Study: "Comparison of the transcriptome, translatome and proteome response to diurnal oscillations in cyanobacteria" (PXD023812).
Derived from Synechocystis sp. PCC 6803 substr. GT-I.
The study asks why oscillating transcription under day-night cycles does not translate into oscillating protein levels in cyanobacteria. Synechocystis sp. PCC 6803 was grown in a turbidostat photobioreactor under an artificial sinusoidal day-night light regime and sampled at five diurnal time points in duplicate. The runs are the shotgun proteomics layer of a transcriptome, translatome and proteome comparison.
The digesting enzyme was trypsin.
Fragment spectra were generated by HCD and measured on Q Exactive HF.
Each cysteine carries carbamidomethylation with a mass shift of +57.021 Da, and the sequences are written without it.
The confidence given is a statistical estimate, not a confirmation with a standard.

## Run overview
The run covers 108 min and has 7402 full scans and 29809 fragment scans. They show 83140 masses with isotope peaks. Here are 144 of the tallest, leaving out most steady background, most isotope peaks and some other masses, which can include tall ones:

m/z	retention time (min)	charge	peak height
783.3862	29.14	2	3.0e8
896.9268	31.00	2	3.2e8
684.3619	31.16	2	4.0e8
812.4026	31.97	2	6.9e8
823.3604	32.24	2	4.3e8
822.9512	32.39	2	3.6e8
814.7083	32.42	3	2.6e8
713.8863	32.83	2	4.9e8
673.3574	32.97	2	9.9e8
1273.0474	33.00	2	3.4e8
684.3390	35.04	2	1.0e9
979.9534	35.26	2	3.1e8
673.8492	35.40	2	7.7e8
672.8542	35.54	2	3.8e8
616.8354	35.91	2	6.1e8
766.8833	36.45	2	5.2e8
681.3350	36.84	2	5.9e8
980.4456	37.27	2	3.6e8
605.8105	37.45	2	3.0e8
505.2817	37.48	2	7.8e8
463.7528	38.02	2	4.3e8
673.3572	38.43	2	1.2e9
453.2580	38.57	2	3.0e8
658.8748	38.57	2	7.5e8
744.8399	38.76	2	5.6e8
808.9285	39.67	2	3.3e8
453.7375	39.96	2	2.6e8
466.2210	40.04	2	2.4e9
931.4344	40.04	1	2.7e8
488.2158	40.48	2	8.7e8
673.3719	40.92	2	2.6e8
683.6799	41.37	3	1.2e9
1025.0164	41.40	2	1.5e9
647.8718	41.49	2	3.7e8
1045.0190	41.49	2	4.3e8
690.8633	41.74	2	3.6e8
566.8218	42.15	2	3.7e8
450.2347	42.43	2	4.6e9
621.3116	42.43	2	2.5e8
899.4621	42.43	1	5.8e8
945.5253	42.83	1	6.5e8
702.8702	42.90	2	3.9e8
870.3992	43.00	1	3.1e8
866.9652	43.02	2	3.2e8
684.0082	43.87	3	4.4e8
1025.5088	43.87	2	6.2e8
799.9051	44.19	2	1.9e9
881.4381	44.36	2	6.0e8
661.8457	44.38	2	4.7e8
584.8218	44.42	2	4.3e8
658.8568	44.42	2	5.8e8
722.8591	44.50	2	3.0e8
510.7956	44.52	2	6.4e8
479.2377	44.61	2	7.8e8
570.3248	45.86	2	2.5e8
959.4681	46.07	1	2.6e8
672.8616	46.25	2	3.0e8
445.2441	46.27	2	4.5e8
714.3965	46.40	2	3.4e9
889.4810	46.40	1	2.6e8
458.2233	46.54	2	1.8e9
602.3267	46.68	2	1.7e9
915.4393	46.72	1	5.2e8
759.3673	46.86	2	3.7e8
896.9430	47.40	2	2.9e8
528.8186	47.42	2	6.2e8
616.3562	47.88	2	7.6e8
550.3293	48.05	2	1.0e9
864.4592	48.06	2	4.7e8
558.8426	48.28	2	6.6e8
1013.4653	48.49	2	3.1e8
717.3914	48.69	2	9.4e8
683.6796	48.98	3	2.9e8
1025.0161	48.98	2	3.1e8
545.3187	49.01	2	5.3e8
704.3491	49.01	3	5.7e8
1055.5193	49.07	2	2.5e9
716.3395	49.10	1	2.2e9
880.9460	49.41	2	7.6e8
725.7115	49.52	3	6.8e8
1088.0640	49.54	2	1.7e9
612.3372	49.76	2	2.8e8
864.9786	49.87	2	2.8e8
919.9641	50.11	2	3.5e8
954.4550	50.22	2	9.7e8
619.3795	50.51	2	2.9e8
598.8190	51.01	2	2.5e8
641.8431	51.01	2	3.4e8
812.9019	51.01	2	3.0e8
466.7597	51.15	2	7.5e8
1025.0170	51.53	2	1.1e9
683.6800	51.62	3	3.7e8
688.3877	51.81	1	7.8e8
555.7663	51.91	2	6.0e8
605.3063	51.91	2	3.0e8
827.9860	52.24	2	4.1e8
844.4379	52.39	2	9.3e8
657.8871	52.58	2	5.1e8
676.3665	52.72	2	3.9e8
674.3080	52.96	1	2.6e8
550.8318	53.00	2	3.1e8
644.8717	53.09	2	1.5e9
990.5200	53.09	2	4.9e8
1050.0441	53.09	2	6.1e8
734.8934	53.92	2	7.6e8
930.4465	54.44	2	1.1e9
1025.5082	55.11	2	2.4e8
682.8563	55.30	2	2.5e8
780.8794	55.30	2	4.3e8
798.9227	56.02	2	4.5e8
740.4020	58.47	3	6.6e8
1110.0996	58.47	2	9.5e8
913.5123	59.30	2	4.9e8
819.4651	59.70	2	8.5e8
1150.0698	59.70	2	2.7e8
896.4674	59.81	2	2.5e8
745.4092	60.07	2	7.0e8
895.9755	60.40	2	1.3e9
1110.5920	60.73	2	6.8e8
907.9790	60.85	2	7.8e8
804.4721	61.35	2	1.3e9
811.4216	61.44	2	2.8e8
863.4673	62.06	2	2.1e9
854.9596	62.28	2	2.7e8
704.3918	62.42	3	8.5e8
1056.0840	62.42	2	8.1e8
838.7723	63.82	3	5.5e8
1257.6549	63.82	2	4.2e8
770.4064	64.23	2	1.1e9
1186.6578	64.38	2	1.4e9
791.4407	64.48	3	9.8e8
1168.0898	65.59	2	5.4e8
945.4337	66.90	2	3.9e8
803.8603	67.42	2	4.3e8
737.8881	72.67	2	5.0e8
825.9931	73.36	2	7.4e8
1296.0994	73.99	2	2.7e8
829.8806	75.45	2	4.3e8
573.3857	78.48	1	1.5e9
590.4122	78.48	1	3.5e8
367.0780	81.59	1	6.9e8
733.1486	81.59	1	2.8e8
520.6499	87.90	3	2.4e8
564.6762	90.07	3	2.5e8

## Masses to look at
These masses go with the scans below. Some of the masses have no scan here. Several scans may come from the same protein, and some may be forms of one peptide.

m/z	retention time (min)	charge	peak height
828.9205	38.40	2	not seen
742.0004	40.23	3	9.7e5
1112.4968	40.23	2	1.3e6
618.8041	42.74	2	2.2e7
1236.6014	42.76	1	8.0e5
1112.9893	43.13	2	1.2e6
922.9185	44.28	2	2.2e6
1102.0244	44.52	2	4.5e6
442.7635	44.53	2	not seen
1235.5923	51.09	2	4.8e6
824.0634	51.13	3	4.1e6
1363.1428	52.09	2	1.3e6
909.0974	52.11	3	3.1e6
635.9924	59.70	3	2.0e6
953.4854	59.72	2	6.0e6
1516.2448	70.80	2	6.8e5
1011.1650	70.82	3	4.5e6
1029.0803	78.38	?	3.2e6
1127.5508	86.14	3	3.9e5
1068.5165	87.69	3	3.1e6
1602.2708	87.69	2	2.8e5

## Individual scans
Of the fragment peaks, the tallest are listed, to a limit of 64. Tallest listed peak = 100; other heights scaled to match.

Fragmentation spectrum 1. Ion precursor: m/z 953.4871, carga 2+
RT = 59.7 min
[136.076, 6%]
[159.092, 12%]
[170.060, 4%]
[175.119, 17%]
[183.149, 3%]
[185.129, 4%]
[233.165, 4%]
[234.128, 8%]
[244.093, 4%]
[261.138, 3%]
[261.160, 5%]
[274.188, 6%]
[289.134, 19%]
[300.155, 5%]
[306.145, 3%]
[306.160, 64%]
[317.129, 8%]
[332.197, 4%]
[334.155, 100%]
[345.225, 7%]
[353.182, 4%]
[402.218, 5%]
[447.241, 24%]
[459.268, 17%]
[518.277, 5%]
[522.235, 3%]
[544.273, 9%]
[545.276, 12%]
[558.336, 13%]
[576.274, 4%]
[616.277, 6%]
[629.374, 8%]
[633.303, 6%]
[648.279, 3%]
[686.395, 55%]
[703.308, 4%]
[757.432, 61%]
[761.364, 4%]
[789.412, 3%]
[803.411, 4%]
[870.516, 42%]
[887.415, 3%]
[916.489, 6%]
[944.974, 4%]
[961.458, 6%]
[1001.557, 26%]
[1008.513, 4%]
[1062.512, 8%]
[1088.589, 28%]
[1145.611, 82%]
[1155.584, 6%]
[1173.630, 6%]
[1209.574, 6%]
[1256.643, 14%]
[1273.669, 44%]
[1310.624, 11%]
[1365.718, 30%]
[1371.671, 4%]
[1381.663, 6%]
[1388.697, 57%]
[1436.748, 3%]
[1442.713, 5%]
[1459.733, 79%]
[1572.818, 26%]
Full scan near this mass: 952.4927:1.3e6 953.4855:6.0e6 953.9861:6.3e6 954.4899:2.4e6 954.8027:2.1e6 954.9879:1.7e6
Explained peaks: 159.092 = immonium W, 175.119 = y1, 185.129 = int IA, 233.165 = int FI-CO, 244.093 = int DQ, 261.160 = int FI, 274.188 = y2, 300.155 = int IAD, 306.160 = a2, 332.197 = int FIA, 334.155 = b2, 345.225 = y3, 447.241 = b3, 459.268 = y4, 518.277 = b4, 558.336 = y5, 629.374 = y6, 633.303 = b5, 686.395 = y7, 757.432 = y8, 761.364 = b6, 870.516 = y9, 944.974 = precursor-NH3++, 1001.557 = y10, 1088.589 = y11, 1145.611 = y12, 1256.643 = y13-NH3, 1273.669 = y13, 1371.671 = y14-NH3, 1388.697 = y14, 1442.713 = y15-NH3, 1459.733 = y15, 1572.818 = y16
Best match: WFIADQGSMLAGAVNAVR - 99%
Protein: Long-chain-fatty-acid CoA ligase (slr1609, P73004)
Apparently also in the isolation window: FGTYAPIFTETGVAAFGR (2+), giving 306.145 = b3, 1008.513 = y10, 1155.584 = y11, 1365.718 = y13, 1436.748 = y14

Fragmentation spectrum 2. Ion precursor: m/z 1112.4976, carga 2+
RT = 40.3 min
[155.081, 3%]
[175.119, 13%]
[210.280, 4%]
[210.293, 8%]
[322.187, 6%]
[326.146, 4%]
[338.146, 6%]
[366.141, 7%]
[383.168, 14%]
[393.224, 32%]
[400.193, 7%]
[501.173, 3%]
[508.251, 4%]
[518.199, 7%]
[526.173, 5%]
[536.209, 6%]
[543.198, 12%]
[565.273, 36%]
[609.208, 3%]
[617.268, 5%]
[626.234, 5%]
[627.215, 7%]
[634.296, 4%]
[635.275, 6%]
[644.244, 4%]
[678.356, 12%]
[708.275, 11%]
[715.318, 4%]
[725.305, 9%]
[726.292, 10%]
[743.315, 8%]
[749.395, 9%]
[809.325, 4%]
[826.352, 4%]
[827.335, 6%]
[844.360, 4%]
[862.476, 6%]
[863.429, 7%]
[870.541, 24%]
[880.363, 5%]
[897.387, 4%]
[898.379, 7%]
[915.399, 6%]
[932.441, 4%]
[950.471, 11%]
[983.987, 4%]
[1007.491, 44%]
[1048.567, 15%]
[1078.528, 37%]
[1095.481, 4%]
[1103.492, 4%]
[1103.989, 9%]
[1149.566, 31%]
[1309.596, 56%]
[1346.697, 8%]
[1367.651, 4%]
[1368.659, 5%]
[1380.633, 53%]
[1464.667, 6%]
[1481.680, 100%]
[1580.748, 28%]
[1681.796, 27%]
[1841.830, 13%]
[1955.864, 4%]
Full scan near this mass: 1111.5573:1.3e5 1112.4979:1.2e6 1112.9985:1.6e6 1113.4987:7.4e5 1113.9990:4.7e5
Explained peaks: 155.081 = b2, 175.119 = y1, 322.187 = y2, 326.146 = int PNN, 366.141 = b4-NH3, 383.168 = b4, 393.224 = y3, 508.251 = y4, 526.173 = b5-NH3, 543.198 = b5, 565.273 = y5, 626.234 = b6-H2O, 627.215 = b6-NH3, 644.244 = b6, 678.356 = y6, 715.318 = a7, 725.305 = b7-H2O, 726.292 = b7-NH3, 743.315 = b7, 749.395 = y7, 826.352 = b8-H2O, 827.335 = b8-NH3, 844.360 = b8, 863.429 = y8, 897.387 = b9-H2O, 898.379 = b9-NH3, 915.399 = b9, 950.471 = y9, 1007.491 = y10, 1078.528 = y11, 1103.492 = precursor-H2O++, 1103.989 = precursor-NH3++, 1149.566 = y12, 1309.596 = y13, 1380.633 = y14, 1464.667 = y15-NH3, 1481.680 = y15, 1580.748 = y16, 1681.796 = y17, 1841.830 = y18, 1955.864 = y19
Best match: GPNNCTVTACAAGSNAIGDAFR - 99%
Protein: 3-oxoacyl-[acyl-carrier-protein] synthase 2 (fabF, P73283)

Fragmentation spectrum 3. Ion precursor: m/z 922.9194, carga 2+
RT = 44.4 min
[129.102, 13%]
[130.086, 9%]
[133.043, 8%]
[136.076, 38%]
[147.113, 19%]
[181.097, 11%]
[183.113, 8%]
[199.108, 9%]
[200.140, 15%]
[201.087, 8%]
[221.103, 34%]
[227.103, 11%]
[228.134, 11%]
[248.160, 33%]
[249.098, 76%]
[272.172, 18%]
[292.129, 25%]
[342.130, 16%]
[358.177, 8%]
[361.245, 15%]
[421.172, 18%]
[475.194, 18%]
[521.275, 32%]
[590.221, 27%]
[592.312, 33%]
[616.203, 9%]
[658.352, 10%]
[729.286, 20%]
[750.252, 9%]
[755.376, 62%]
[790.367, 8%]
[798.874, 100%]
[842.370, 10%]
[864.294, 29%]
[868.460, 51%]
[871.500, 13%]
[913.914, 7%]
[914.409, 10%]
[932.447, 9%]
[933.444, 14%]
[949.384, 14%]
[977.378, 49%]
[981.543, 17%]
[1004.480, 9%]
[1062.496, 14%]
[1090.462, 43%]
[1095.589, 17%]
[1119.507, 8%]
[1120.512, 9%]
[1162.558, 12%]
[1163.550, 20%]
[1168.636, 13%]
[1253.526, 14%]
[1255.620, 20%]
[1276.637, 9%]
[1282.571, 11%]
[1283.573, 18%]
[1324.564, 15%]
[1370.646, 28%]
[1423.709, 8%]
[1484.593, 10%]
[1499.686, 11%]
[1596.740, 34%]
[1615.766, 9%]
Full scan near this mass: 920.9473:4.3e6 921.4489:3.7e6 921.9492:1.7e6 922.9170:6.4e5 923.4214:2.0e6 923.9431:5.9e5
Explained peaks: 129.102 = y1-H2O, 130.086 = y1-NH3, 133.043 = immonium C(cam), 136.076 = immonium Y, 147.113 = y1, 199.108 = int PE-CO, 200.140 = int NI-CO, 221.103 = a2, 227.103 = int PE, 228.134 = int NI, 248.160 = y2, 249.098 = b2, 342.130 = int PED, 361.245 = y3, 475.194 = b4, 521.275 = y4, 590.221 = b5, 592.312 = y5, 616.203 = int PEDCN, 729.286 = int PEDCNI, 750.252 = b6, 755.376 = y6, 790.367 = y13-NH3++, 798.874 = y13++, 864.294 = b7, 868.460 = y7, 913.914 = precursor-H2O++, 914.409 = precursor-NH3++, 949.384 = a8, 977.378 = b8, 981.543 = y8, 1090.462 = b9, 1095.589 = y9, 1253.526 = b10, 1255.620 = y10, 1324.564 = b11, 1370.646 = y11, 1484.593 = b12, 1499.686 = y12, 1596.740 = y13
Best match: [Gln->pyro-Glu]-QHPEDCNIIYACITK - 99%
Protein: Slr1618 protein (slr1618, P72896)

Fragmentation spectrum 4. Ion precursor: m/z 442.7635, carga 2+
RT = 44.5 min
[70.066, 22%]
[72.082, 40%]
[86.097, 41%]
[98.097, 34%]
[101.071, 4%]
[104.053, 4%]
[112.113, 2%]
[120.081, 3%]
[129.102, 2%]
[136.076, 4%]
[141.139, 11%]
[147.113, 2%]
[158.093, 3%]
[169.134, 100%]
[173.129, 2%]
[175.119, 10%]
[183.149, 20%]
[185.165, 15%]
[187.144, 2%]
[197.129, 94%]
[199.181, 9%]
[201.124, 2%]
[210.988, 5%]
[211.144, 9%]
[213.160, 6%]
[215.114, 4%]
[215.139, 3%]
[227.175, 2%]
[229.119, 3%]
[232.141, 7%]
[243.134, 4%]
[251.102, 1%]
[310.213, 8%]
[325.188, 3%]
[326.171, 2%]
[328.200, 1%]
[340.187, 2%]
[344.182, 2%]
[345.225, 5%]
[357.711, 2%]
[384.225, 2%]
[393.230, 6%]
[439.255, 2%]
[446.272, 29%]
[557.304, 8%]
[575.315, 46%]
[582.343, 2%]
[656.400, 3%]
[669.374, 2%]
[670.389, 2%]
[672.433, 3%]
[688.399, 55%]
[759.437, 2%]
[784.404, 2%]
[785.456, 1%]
Explained peaks: 72.082 = immonium V, 86.097 = immonium L/I, 98.097 = a1, 158.093 = y1-NH3, 169.134 = a2, 175.119 = y1, 187.144 = int TI-CO, 197.129 = b2, 215.114 = y2-NH3, 215.139 = int TI, 232.141 = y2, 243.134 = int LE, 310.213 = b3, 326.171 = int LET-H2O, 328.200 = y3-NH3, 344.182 = int LET, 345.225 = y3, 439.255 = b4, 446.272 = y4, 557.304 = y5-H2O, 575.315 = y5, 670.389 = y6-H2O, 688.399 = y6, 759.437 = y7
Best match: [Delta:H(2)C(2)]-VALETIGR - 80%; another sequence or form - 20%
Protein: Large ribosomal subunit protein bL9 (rplI, P42352), if the peptide is right

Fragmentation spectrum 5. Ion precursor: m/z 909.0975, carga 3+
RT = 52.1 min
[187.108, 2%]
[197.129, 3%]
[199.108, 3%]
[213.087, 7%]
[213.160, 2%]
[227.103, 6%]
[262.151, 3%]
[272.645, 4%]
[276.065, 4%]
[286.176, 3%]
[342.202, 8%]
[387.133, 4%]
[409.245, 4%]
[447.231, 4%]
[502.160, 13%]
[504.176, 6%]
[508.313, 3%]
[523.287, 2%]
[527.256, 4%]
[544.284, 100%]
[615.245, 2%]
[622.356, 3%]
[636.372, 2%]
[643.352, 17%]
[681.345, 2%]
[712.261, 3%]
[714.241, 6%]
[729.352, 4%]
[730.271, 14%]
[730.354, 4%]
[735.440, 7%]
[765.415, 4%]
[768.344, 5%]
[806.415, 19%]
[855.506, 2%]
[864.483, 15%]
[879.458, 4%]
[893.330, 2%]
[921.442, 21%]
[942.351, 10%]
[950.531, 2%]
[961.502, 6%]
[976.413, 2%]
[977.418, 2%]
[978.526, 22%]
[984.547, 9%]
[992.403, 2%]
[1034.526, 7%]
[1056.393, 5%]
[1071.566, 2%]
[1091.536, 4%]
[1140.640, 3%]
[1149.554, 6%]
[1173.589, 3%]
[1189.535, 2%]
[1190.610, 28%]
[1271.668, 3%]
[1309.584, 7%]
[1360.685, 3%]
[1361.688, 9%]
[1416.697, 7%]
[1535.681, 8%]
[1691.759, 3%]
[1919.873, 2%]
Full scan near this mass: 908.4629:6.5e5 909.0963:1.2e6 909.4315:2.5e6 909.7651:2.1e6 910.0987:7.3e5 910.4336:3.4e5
Explained peaks: 197.129 = b2, 199.108 = int PT, 213.087 = int PD, 227.103 = int PE, 262.151 = y2, 272.645 = y5++, 276.065 = int CD, 387.133 = int PEC, 409.245 = int PPTI, 447.231 = y4, 502.160 = int DPEC, 504.176 = int CDLD, 508.313 = b5, 523.287 = int PPTIN, 527.256 = y5-NH3, 544.284 = y5, 615.245 = int PECDL, 622.356 = b6, 636.372 = int PPTINL, 643.352 = y6, 714.241 = int PDPECD, 730.271 = int PECDLD, 735.440 = b7, 768.344 = y13++, 806.415 = y7, 864.483 = b8, 921.442 = y8, 950.531 = a9, 961.502 = b9-NH3, 978.526 = b9, 1034.526 = y9, 1149.554 = y10, 1173.589 = b11-NH3, 1190.610 = b11, 1309.584 = y11, 1416.697 = b13, 1535.681 = y13, 1691.759 = b15, 1919.873 = b17
Best match: VPPTINLENPDPECDLDYVPGQSR - 99%
Protein: 3-oxoacyl-[acyl-carrier-protein] synthase 2 (fabF, P73283)

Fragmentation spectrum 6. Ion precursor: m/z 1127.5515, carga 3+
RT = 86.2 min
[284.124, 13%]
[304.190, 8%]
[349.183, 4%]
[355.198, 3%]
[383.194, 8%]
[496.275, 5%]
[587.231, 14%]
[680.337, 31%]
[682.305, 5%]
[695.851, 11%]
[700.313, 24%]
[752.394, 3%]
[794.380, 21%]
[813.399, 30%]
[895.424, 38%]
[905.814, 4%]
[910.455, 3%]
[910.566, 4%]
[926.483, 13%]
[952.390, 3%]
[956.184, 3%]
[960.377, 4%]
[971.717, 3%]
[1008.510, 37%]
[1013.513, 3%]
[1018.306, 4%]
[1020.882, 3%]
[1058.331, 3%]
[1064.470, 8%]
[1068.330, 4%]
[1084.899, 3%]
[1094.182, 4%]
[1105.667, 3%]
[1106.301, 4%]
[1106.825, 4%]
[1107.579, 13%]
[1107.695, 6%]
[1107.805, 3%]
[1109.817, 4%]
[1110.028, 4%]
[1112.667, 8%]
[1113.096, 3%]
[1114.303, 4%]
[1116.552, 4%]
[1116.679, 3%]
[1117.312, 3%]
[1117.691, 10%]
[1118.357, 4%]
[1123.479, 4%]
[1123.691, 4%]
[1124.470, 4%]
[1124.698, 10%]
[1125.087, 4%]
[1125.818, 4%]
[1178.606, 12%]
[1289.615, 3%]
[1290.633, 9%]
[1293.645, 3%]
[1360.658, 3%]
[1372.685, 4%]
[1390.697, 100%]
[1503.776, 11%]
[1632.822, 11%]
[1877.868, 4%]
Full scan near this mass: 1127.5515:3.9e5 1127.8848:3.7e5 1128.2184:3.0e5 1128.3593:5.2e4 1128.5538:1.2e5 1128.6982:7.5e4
Explained peaks: 284.124 = int PDA, 349.183 = y3, 383.194 = int PDAV, 496.275 = int PDAVL, 587.231 = b6, 680.337 = y6, 682.305 = b7-H2O, 695.851 = y13++, 700.313 = b7, 752.394 = y14++, 794.380 = y7, 813.399 = b8, 895.424 = y8, 926.483 = b9, 1008.510 = y9, 1013.513 = b10, 1107.579 = y10, 1178.606 = y11, 1289.615 = b12, 1293.645 = y12, 1360.658 = b13, 1372.685 = y13-H2O, 1390.697 = y13, 1503.776 = y14, 1632.822 = y15
Best match: N[Deamidated]GEEGVLILSEFAGCAVELPDAVLTNPYASSR selected as M+1 - 90%
Protein: Glucosylglycerol-phosphate synthase (ggpS, P74258)

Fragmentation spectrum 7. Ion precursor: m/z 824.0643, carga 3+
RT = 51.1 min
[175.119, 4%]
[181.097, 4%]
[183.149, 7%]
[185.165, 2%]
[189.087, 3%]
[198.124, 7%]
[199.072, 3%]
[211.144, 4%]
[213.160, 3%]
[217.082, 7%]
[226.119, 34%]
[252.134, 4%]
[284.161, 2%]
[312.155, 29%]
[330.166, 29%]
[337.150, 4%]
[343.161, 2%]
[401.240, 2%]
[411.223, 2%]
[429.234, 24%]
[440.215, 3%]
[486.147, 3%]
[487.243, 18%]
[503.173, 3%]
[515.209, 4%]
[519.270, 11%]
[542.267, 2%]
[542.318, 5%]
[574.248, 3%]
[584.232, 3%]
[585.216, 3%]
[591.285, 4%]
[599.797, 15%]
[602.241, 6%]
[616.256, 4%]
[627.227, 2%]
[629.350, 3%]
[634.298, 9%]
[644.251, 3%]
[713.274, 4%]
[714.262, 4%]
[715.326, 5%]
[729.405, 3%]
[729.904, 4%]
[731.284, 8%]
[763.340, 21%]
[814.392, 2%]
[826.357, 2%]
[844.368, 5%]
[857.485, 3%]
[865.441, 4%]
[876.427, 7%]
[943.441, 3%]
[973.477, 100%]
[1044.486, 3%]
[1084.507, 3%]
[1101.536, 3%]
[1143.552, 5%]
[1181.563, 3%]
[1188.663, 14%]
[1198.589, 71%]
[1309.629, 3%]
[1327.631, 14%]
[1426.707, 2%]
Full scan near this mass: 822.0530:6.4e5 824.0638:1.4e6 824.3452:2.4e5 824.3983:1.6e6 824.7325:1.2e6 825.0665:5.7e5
Explained peaks: 175.119 = y1, 183.149 = int PI-CO, 185.165 = int IV-CO, 189.087 = a2, 198.124 = int PQ-CO, 199.072 = b2-H2O, 211.144 = int PI, 213.160 = int IV, 217.082 = b2, 226.119 = int PQ, 312.155 = b3-H2O, 330.166 = b3, 343.161 = int ENV, 401.240 = a4, 411.223 = b4-H2O, 429.234 = b4, 440.215 = int NVEP, 487.243 = y8++, 519.270 = y4, 542.267 = y9-H2O++, 542.318 = b5, 591.285 = y10-NH3++, 599.797 = y10++, 629.350 = b6, 634.298 = y5, 763.340 = y6, 876.427 = y7, 973.477 = y8, 1044.486 = b10, 1084.507 = y9-NH3, 1101.536 = y9, 1143.552 = b11, 1181.563 = y10-NH3, 1198.589 = y10, 1309.629 = y11-H2O, 1327.631 = y11, 1426.707 = y12
Best match: DTIVLSN[Deamidated]GENVEPQPIEDACLR - 85%; DTIVLSNGEN[Deamidated]VEPQPIEDACLR - 10%
Protein: Long-chain-fatty-acid CoA ligase (slr1609, P73004)

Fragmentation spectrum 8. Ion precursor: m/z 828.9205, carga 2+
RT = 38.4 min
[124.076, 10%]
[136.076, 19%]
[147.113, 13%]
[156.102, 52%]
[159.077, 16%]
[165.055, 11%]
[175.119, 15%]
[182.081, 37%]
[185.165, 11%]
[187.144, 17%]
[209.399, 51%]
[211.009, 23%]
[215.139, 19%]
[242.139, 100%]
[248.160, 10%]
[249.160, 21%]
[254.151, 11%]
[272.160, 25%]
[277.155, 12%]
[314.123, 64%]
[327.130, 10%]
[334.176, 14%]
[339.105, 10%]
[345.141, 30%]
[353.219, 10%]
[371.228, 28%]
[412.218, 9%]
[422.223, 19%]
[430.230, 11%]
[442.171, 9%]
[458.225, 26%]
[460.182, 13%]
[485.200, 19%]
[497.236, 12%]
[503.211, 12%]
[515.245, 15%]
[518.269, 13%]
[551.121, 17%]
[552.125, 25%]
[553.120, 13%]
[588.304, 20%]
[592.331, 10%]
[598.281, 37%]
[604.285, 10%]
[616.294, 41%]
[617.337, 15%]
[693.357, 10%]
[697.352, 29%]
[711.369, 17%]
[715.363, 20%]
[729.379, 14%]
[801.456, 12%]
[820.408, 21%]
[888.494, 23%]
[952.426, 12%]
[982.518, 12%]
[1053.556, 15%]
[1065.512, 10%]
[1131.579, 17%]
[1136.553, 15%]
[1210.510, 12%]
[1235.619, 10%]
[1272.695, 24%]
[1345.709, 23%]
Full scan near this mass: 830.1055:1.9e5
Explained peaks: 136.076 = immonium Y, 147.113 = y1, 248.160 = y2, 422.223 = y4, 592.331 = y6, 604.285 = b6, 729.379 = y14-NH3++, 801.456 = y8-H2O, 820.408 = precursor-NH3++, 952.426 = b9, 982.518 = y9, 1053.556 = y10, 1065.512 = b10, 1136.553 = b11, 1235.619 = b12
Best match: [Gln->pyro-Glu]-QALGNHAYNIAVSSTK - 99%
Protein: 3-oxoacyl-[acyl-carrier-protein] synthase 2 (fabF, P73283)

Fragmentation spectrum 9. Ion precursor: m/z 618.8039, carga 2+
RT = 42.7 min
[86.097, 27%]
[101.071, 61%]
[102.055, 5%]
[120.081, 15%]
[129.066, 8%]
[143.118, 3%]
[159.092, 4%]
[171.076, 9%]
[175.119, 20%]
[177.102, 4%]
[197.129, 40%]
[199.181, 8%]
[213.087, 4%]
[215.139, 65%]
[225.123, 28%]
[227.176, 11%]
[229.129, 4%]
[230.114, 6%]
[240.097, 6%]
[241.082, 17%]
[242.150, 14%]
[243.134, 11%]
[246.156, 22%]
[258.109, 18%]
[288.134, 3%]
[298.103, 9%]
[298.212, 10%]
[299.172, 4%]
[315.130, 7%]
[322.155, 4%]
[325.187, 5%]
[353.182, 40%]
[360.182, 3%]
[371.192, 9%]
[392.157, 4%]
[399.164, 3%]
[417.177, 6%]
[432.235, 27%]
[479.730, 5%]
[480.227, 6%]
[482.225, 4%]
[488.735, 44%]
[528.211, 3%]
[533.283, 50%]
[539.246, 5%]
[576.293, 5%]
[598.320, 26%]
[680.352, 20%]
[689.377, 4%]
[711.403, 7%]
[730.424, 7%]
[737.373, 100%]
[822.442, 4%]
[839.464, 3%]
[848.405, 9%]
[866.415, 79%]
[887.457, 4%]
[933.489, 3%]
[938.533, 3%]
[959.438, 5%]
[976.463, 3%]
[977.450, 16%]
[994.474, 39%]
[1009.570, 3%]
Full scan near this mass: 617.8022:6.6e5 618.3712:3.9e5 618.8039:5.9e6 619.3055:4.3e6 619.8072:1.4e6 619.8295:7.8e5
Explained peaks: 86.097 = immonium L/I, 101.071 = immonium Q, 102.055 = a1, 120.081 = immonium F, 159.092 = immonium W, 175.119 = y1, 215.139 = a2, 225.123 = b2-H2O, 229.129 = y2-NH3, 230.114 = int QE-CO, 240.097 = int QE-H2O, 242.150 = int LQ, 243.134 = b2, 246.156 = y2, 258.109 = int QE, 288.134 = int TW, 315.130 = int QEG, 353.182 = b3-H2O, 360.182 = y6-H2O++, 371.192 = b3, 432.235 = y3, 482.225 = b4-H2O, 488.735 = y8-H2O++, 533.283 = y4, 539.246 = b5-H2O, 680.352 = y5, 737.373 = y6, 848.405 = y7-H2O, 866.415 = y7, 976.463 = y8-H2O, 977.450 = y8-NH3, 994.474 = y8
Best match: ELQEGFTWAR - 99%
Protein: Slr1618 protein (slr1618, P72896)
Apparently also in the isolation window: LLAVQIPPAGEK (2+), giving 227.176 = b2, 298.212 = b3, 598.320 = y6, 711.403 = y7, 839.464 = y8, 938.533 = y9, 1009.570 = y10

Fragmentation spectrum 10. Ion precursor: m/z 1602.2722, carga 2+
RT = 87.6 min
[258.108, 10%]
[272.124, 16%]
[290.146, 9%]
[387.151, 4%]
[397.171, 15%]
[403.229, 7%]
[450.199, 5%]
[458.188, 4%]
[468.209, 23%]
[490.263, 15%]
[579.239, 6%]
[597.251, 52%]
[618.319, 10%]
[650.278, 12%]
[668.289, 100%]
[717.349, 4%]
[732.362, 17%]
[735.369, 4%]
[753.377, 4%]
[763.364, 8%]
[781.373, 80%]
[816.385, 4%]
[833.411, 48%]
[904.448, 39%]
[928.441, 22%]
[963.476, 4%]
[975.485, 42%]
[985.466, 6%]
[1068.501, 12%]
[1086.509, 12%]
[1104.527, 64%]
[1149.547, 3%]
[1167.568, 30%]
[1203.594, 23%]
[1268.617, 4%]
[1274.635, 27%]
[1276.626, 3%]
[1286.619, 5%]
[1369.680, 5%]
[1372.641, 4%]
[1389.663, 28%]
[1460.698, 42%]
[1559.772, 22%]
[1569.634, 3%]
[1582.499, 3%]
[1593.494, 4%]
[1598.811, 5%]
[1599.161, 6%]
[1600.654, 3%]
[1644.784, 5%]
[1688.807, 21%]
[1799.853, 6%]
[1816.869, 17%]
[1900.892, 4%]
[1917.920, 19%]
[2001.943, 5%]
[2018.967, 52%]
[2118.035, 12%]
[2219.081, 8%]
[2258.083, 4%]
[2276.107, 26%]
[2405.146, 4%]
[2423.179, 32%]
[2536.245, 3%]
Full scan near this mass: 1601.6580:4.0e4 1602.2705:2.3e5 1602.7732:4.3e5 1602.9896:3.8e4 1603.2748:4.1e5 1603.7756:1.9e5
Explained peaks: 258.108 = int QE, 272.124 = int AEA, 290.146 = y2, 387.151 = int GEAE, 397.171 = b4, 403.229 = y3, 450.199 = b5-H2O, 468.209 = b5, 490.263 = y4, 579.239 = b6-H2O, 597.251 = b6, 618.319 = y5, 650.278 = b7-H2O, 668.289 = b7, 732.362 = y6, 753.377 = a8, 763.364 = b8-H2O, 781.373 = b8, 816.385 = y7-NH3, 833.411 = y7, 904.448 = y8, 928.441 = b9, 975.485 = y9, 985.466 = b10, 1068.501 = b11-H2O, 1086.509 = b11, 1104.527 = y10, 1167.568 = b12-H2O, 1203.594 = y11, 1274.635 = y12, 1286.619 = b13, 1372.641 = y13-NH3, 1389.663 = y13, 1460.698 = y14, 1559.772 = y15, 1644.784 = b16, 1688.807 = y16, 1799.853 = y17-NH3, 1816.869 = y17, 1900.892 = y18-NH3, 1917.920 = y18, 2001.943 = y19-NH3, 2018.967 = y19, 2118.035 = y20, 2219.081 = y21, 2258.083 = y22-H2O, 2276.107 = y22, 2405.146 = y23-H2O, 2423.179 = y23, 2536.245 = y24
Best match: [Gln->pyro-Glu]-QVGEAEAIFGTVTTQEVADAVEAATNQSLDR - 99%
Protein: Large ribosomal subunit protein bL9 (rplI, P42352)

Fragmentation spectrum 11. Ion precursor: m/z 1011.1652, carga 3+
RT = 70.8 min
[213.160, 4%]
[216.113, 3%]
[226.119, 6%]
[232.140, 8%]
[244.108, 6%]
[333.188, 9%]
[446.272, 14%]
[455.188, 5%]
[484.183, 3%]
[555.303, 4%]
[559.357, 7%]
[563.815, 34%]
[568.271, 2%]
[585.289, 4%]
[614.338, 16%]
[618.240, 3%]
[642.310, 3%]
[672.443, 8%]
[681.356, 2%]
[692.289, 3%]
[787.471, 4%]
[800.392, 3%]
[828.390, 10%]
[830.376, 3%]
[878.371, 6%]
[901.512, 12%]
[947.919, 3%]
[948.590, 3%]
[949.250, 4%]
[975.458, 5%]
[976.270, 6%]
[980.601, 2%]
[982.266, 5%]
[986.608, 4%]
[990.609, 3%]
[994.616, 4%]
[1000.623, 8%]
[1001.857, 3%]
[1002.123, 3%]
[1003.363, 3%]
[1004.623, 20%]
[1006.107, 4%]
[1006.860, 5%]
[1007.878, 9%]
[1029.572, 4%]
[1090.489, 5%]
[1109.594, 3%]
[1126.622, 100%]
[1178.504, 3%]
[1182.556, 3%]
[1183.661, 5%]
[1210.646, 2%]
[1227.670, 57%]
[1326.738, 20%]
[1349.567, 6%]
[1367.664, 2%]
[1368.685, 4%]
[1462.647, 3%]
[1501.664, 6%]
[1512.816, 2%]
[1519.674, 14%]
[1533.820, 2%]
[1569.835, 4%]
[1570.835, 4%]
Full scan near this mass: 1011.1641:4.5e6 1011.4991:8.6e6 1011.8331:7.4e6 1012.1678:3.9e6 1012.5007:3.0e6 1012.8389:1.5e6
Explained peaks: 213.160 = b2, 216.113 = int GW-CO, 226.119 = int PQ, 232.140 = y2, 244.108 = int GW, 333.188 = y3, 446.272 = y4, 455.188 = int PQND, 555.303 = y10-NH3++, 559.357 = y5, 563.815 = y10++, 568.271 = int PQNDL, 585.289 = b5, 614.338 = y11++, 642.310 = b6, 672.443 = y6, 681.356 = int PQNDLI, 787.471 = y7, 800.392 = a7, 828.390 = b7, 901.512 = y8, 975.458 = b8, 1029.572 = y9, 1090.489 = b9, 1109.594 = y10-NH3, 1126.622 = y10, 1210.646 = y11-NH3, 1227.670 = y11, 1326.738 = y12, 1349.567 = b12, 1462.647 = b13, 1501.664 = b14-H2O, 1512.816 = y13, 1519.674 = b14, 1569.835 = y14, 1570.835 = y14 13C
Best match: VLDQEGWFDSGDLGWVTPQNDLILTGR - 99%
Protein: Long-chain-fatty-acid CoA ligase (slr1609, P73004)

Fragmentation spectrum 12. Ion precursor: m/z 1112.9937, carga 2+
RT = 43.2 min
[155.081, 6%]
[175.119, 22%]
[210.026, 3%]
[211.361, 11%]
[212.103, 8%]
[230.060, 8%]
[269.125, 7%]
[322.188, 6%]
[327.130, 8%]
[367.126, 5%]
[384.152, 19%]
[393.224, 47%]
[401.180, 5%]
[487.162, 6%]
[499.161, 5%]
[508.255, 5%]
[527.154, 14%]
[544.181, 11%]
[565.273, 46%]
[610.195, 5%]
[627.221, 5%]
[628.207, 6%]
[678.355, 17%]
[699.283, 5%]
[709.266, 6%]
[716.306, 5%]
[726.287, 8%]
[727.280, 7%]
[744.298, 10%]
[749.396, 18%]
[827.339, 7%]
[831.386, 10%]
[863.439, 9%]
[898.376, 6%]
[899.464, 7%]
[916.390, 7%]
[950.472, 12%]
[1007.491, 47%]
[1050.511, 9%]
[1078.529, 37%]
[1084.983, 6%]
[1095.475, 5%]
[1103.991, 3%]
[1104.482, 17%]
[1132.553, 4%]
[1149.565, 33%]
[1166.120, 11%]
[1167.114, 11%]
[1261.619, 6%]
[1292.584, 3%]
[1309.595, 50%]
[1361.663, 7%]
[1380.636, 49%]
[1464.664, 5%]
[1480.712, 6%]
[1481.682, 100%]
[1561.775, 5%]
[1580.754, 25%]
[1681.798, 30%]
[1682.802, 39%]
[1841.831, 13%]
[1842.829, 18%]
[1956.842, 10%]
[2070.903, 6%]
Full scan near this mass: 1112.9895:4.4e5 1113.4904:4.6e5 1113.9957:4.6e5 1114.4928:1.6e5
Against scan 2, the neutral mass is about 0.99 Da heavier. Recurring here: scan 2's y11, y12, y13, y14, y15, y16, y17 and y18. Moved by the same mass: scan 2's b4 to 384.152, b5 to 544.181, b7 to 744.298, b9 to 916.390, y19 to 1956.842.
Explained peaks: 155.081 = b2, 175.119 = y1, 212.103 = int PN, 269.125 = b3, 322.188 = y2, 327.130 = int PNN[Deamidated], 367.126 = b4-NH3, 384.152 = b4, 393.224 = y3, 487.162 = int PNN[Deamidated]C, 508.255 = y4, 527.154 = b5-NH3, 544.181 = b5, 565.273 = y5, 627.221 = b6-H2O, 628.207 = b6-NH3, 678.355 = y6, 716.306 = a7, 726.287 = b7-H2O, 744.298 = b7, 749.396 = y7, 827.339 = b8-H2O, 863.439 = y8, 898.376 = b9-H2O, 916.390 = b9, 950.472 = y9, 1007.491 = y10, 1078.529 = y11, 1103.991 = precursor-H2O++, 1104.482 = precursor-NH3++, 1149.565 = y12, 1309.595 = y13, 1380.636 = y14, 1464.664 = y15-NH3, 1481.682 = y15, 1580.754 = y16, 1681.798 = y17, 1682.802 = y17 13C, 1841.831 = y18, 1842.829 = y18 13C, 1956.842 = y19, 2070.903 = y20
Best match: GPNN[Deamidated]CTVTACAAGSNAIGDAFR - 85%; GPN[Deamidated]NCTVTACAAGSNAIGDAFR - 10%
Protein: 3-oxoacyl-[acyl-carrier-protein] synthase 2 (fabF, P73283)

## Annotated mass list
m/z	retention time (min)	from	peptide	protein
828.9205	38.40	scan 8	[Gln->pyro-Glu]-QALGNHAYNIAVSSTK	fabF
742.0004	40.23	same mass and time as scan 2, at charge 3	GPNNCTVTACAAGSNAIGDAFR	fabF
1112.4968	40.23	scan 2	GPNNCTVTACAAGSNAIGDAFR	fabF
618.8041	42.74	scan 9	ELQEGFTWAR	Slr1618 protein (P72896)
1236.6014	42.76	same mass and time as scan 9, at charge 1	ELQEGFTWAR	Slr1618 protein (P72896)
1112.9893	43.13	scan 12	GPNN[Deamidated]CTVTACAAGSNAIGDAFR (site uncertain)	fabF
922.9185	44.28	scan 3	[Gln->pyro-Glu]-QHPEDCNIIYACITK	Slr1618 protein (P72896)
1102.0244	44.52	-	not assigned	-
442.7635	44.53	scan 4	[Delta:H(2)C(2)]-VALETIGR (uncertain)	rplI, if the peptide is right
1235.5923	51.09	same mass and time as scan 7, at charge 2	DTIVLSN[Deamidated]GENVEPQPIEDACLR (site uncertain)	Long-chain-fatty-acid CoA ligase (P73004)
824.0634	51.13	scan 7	DTIVLSN[Deamidated]GENVEPQPIEDACLR (site uncertain)	Long-chain-fatty-acid CoA ligase (P73004)
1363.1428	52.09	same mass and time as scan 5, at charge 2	VPPTINLENPDPECDLDYVPGQSR	fabF
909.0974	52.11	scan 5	VPPTINLENPDPECDLDYVPGQSR	fabF
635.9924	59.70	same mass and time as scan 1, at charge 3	WFIADQGSMLAGAVNAVR	Long-chain-fatty-acid CoA ligase (P73004)
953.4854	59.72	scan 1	WFIADQGSMLAGAVNAVR	Long-chain-fatty-acid CoA ligase (P73004)
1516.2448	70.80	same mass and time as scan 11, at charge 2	VLDQEGWFDSGDLGWVTPQNDLILTGR	Long-chain-fatty-acid CoA ligase (P73004)
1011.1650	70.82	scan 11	VLDQEGWFDSGDLGWVTPQNDLILTGR	Long-chain-fatty-acid CoA ligase (P73004)
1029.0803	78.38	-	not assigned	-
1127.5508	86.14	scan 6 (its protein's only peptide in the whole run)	N[Deamidated]GEEGVLILSEFAGCAVELPDAVLTNPYASSR selected as M+1	ggpS (rests on one peptide)
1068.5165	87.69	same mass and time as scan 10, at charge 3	[Gln->pyro-Glu]-QVGEAEAIFGTVTTQEVADAVEAATNQSLDR	rplI
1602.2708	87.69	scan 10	[Gln->pyro-Glu]-QVGEAEAIFGTVTTQEVADAVEAATNQSLDR	rplI

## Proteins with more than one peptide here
- Scans 1, 7 and 11: 3 peptides of Long-chain-fatty-acid CoA ligase (slr1609, P73004). These scans cover residues 138-155, 521-547 and 550-571 of its 696 residues.
- Scans 2, 5, 8 and 12: 3 peptides of 3-oxoacyl-[acyl-carrier-protein] synthase 2 (fabF, P73283). These scans cover residues 158-179, 324-339 and 366-389 of its 416 residues.
- Scans 3 and 9: 2 peptides of Slr1618 protein (slr1618, P72896). These scans cover residues 8-17 and 247-261 of its 261 residues.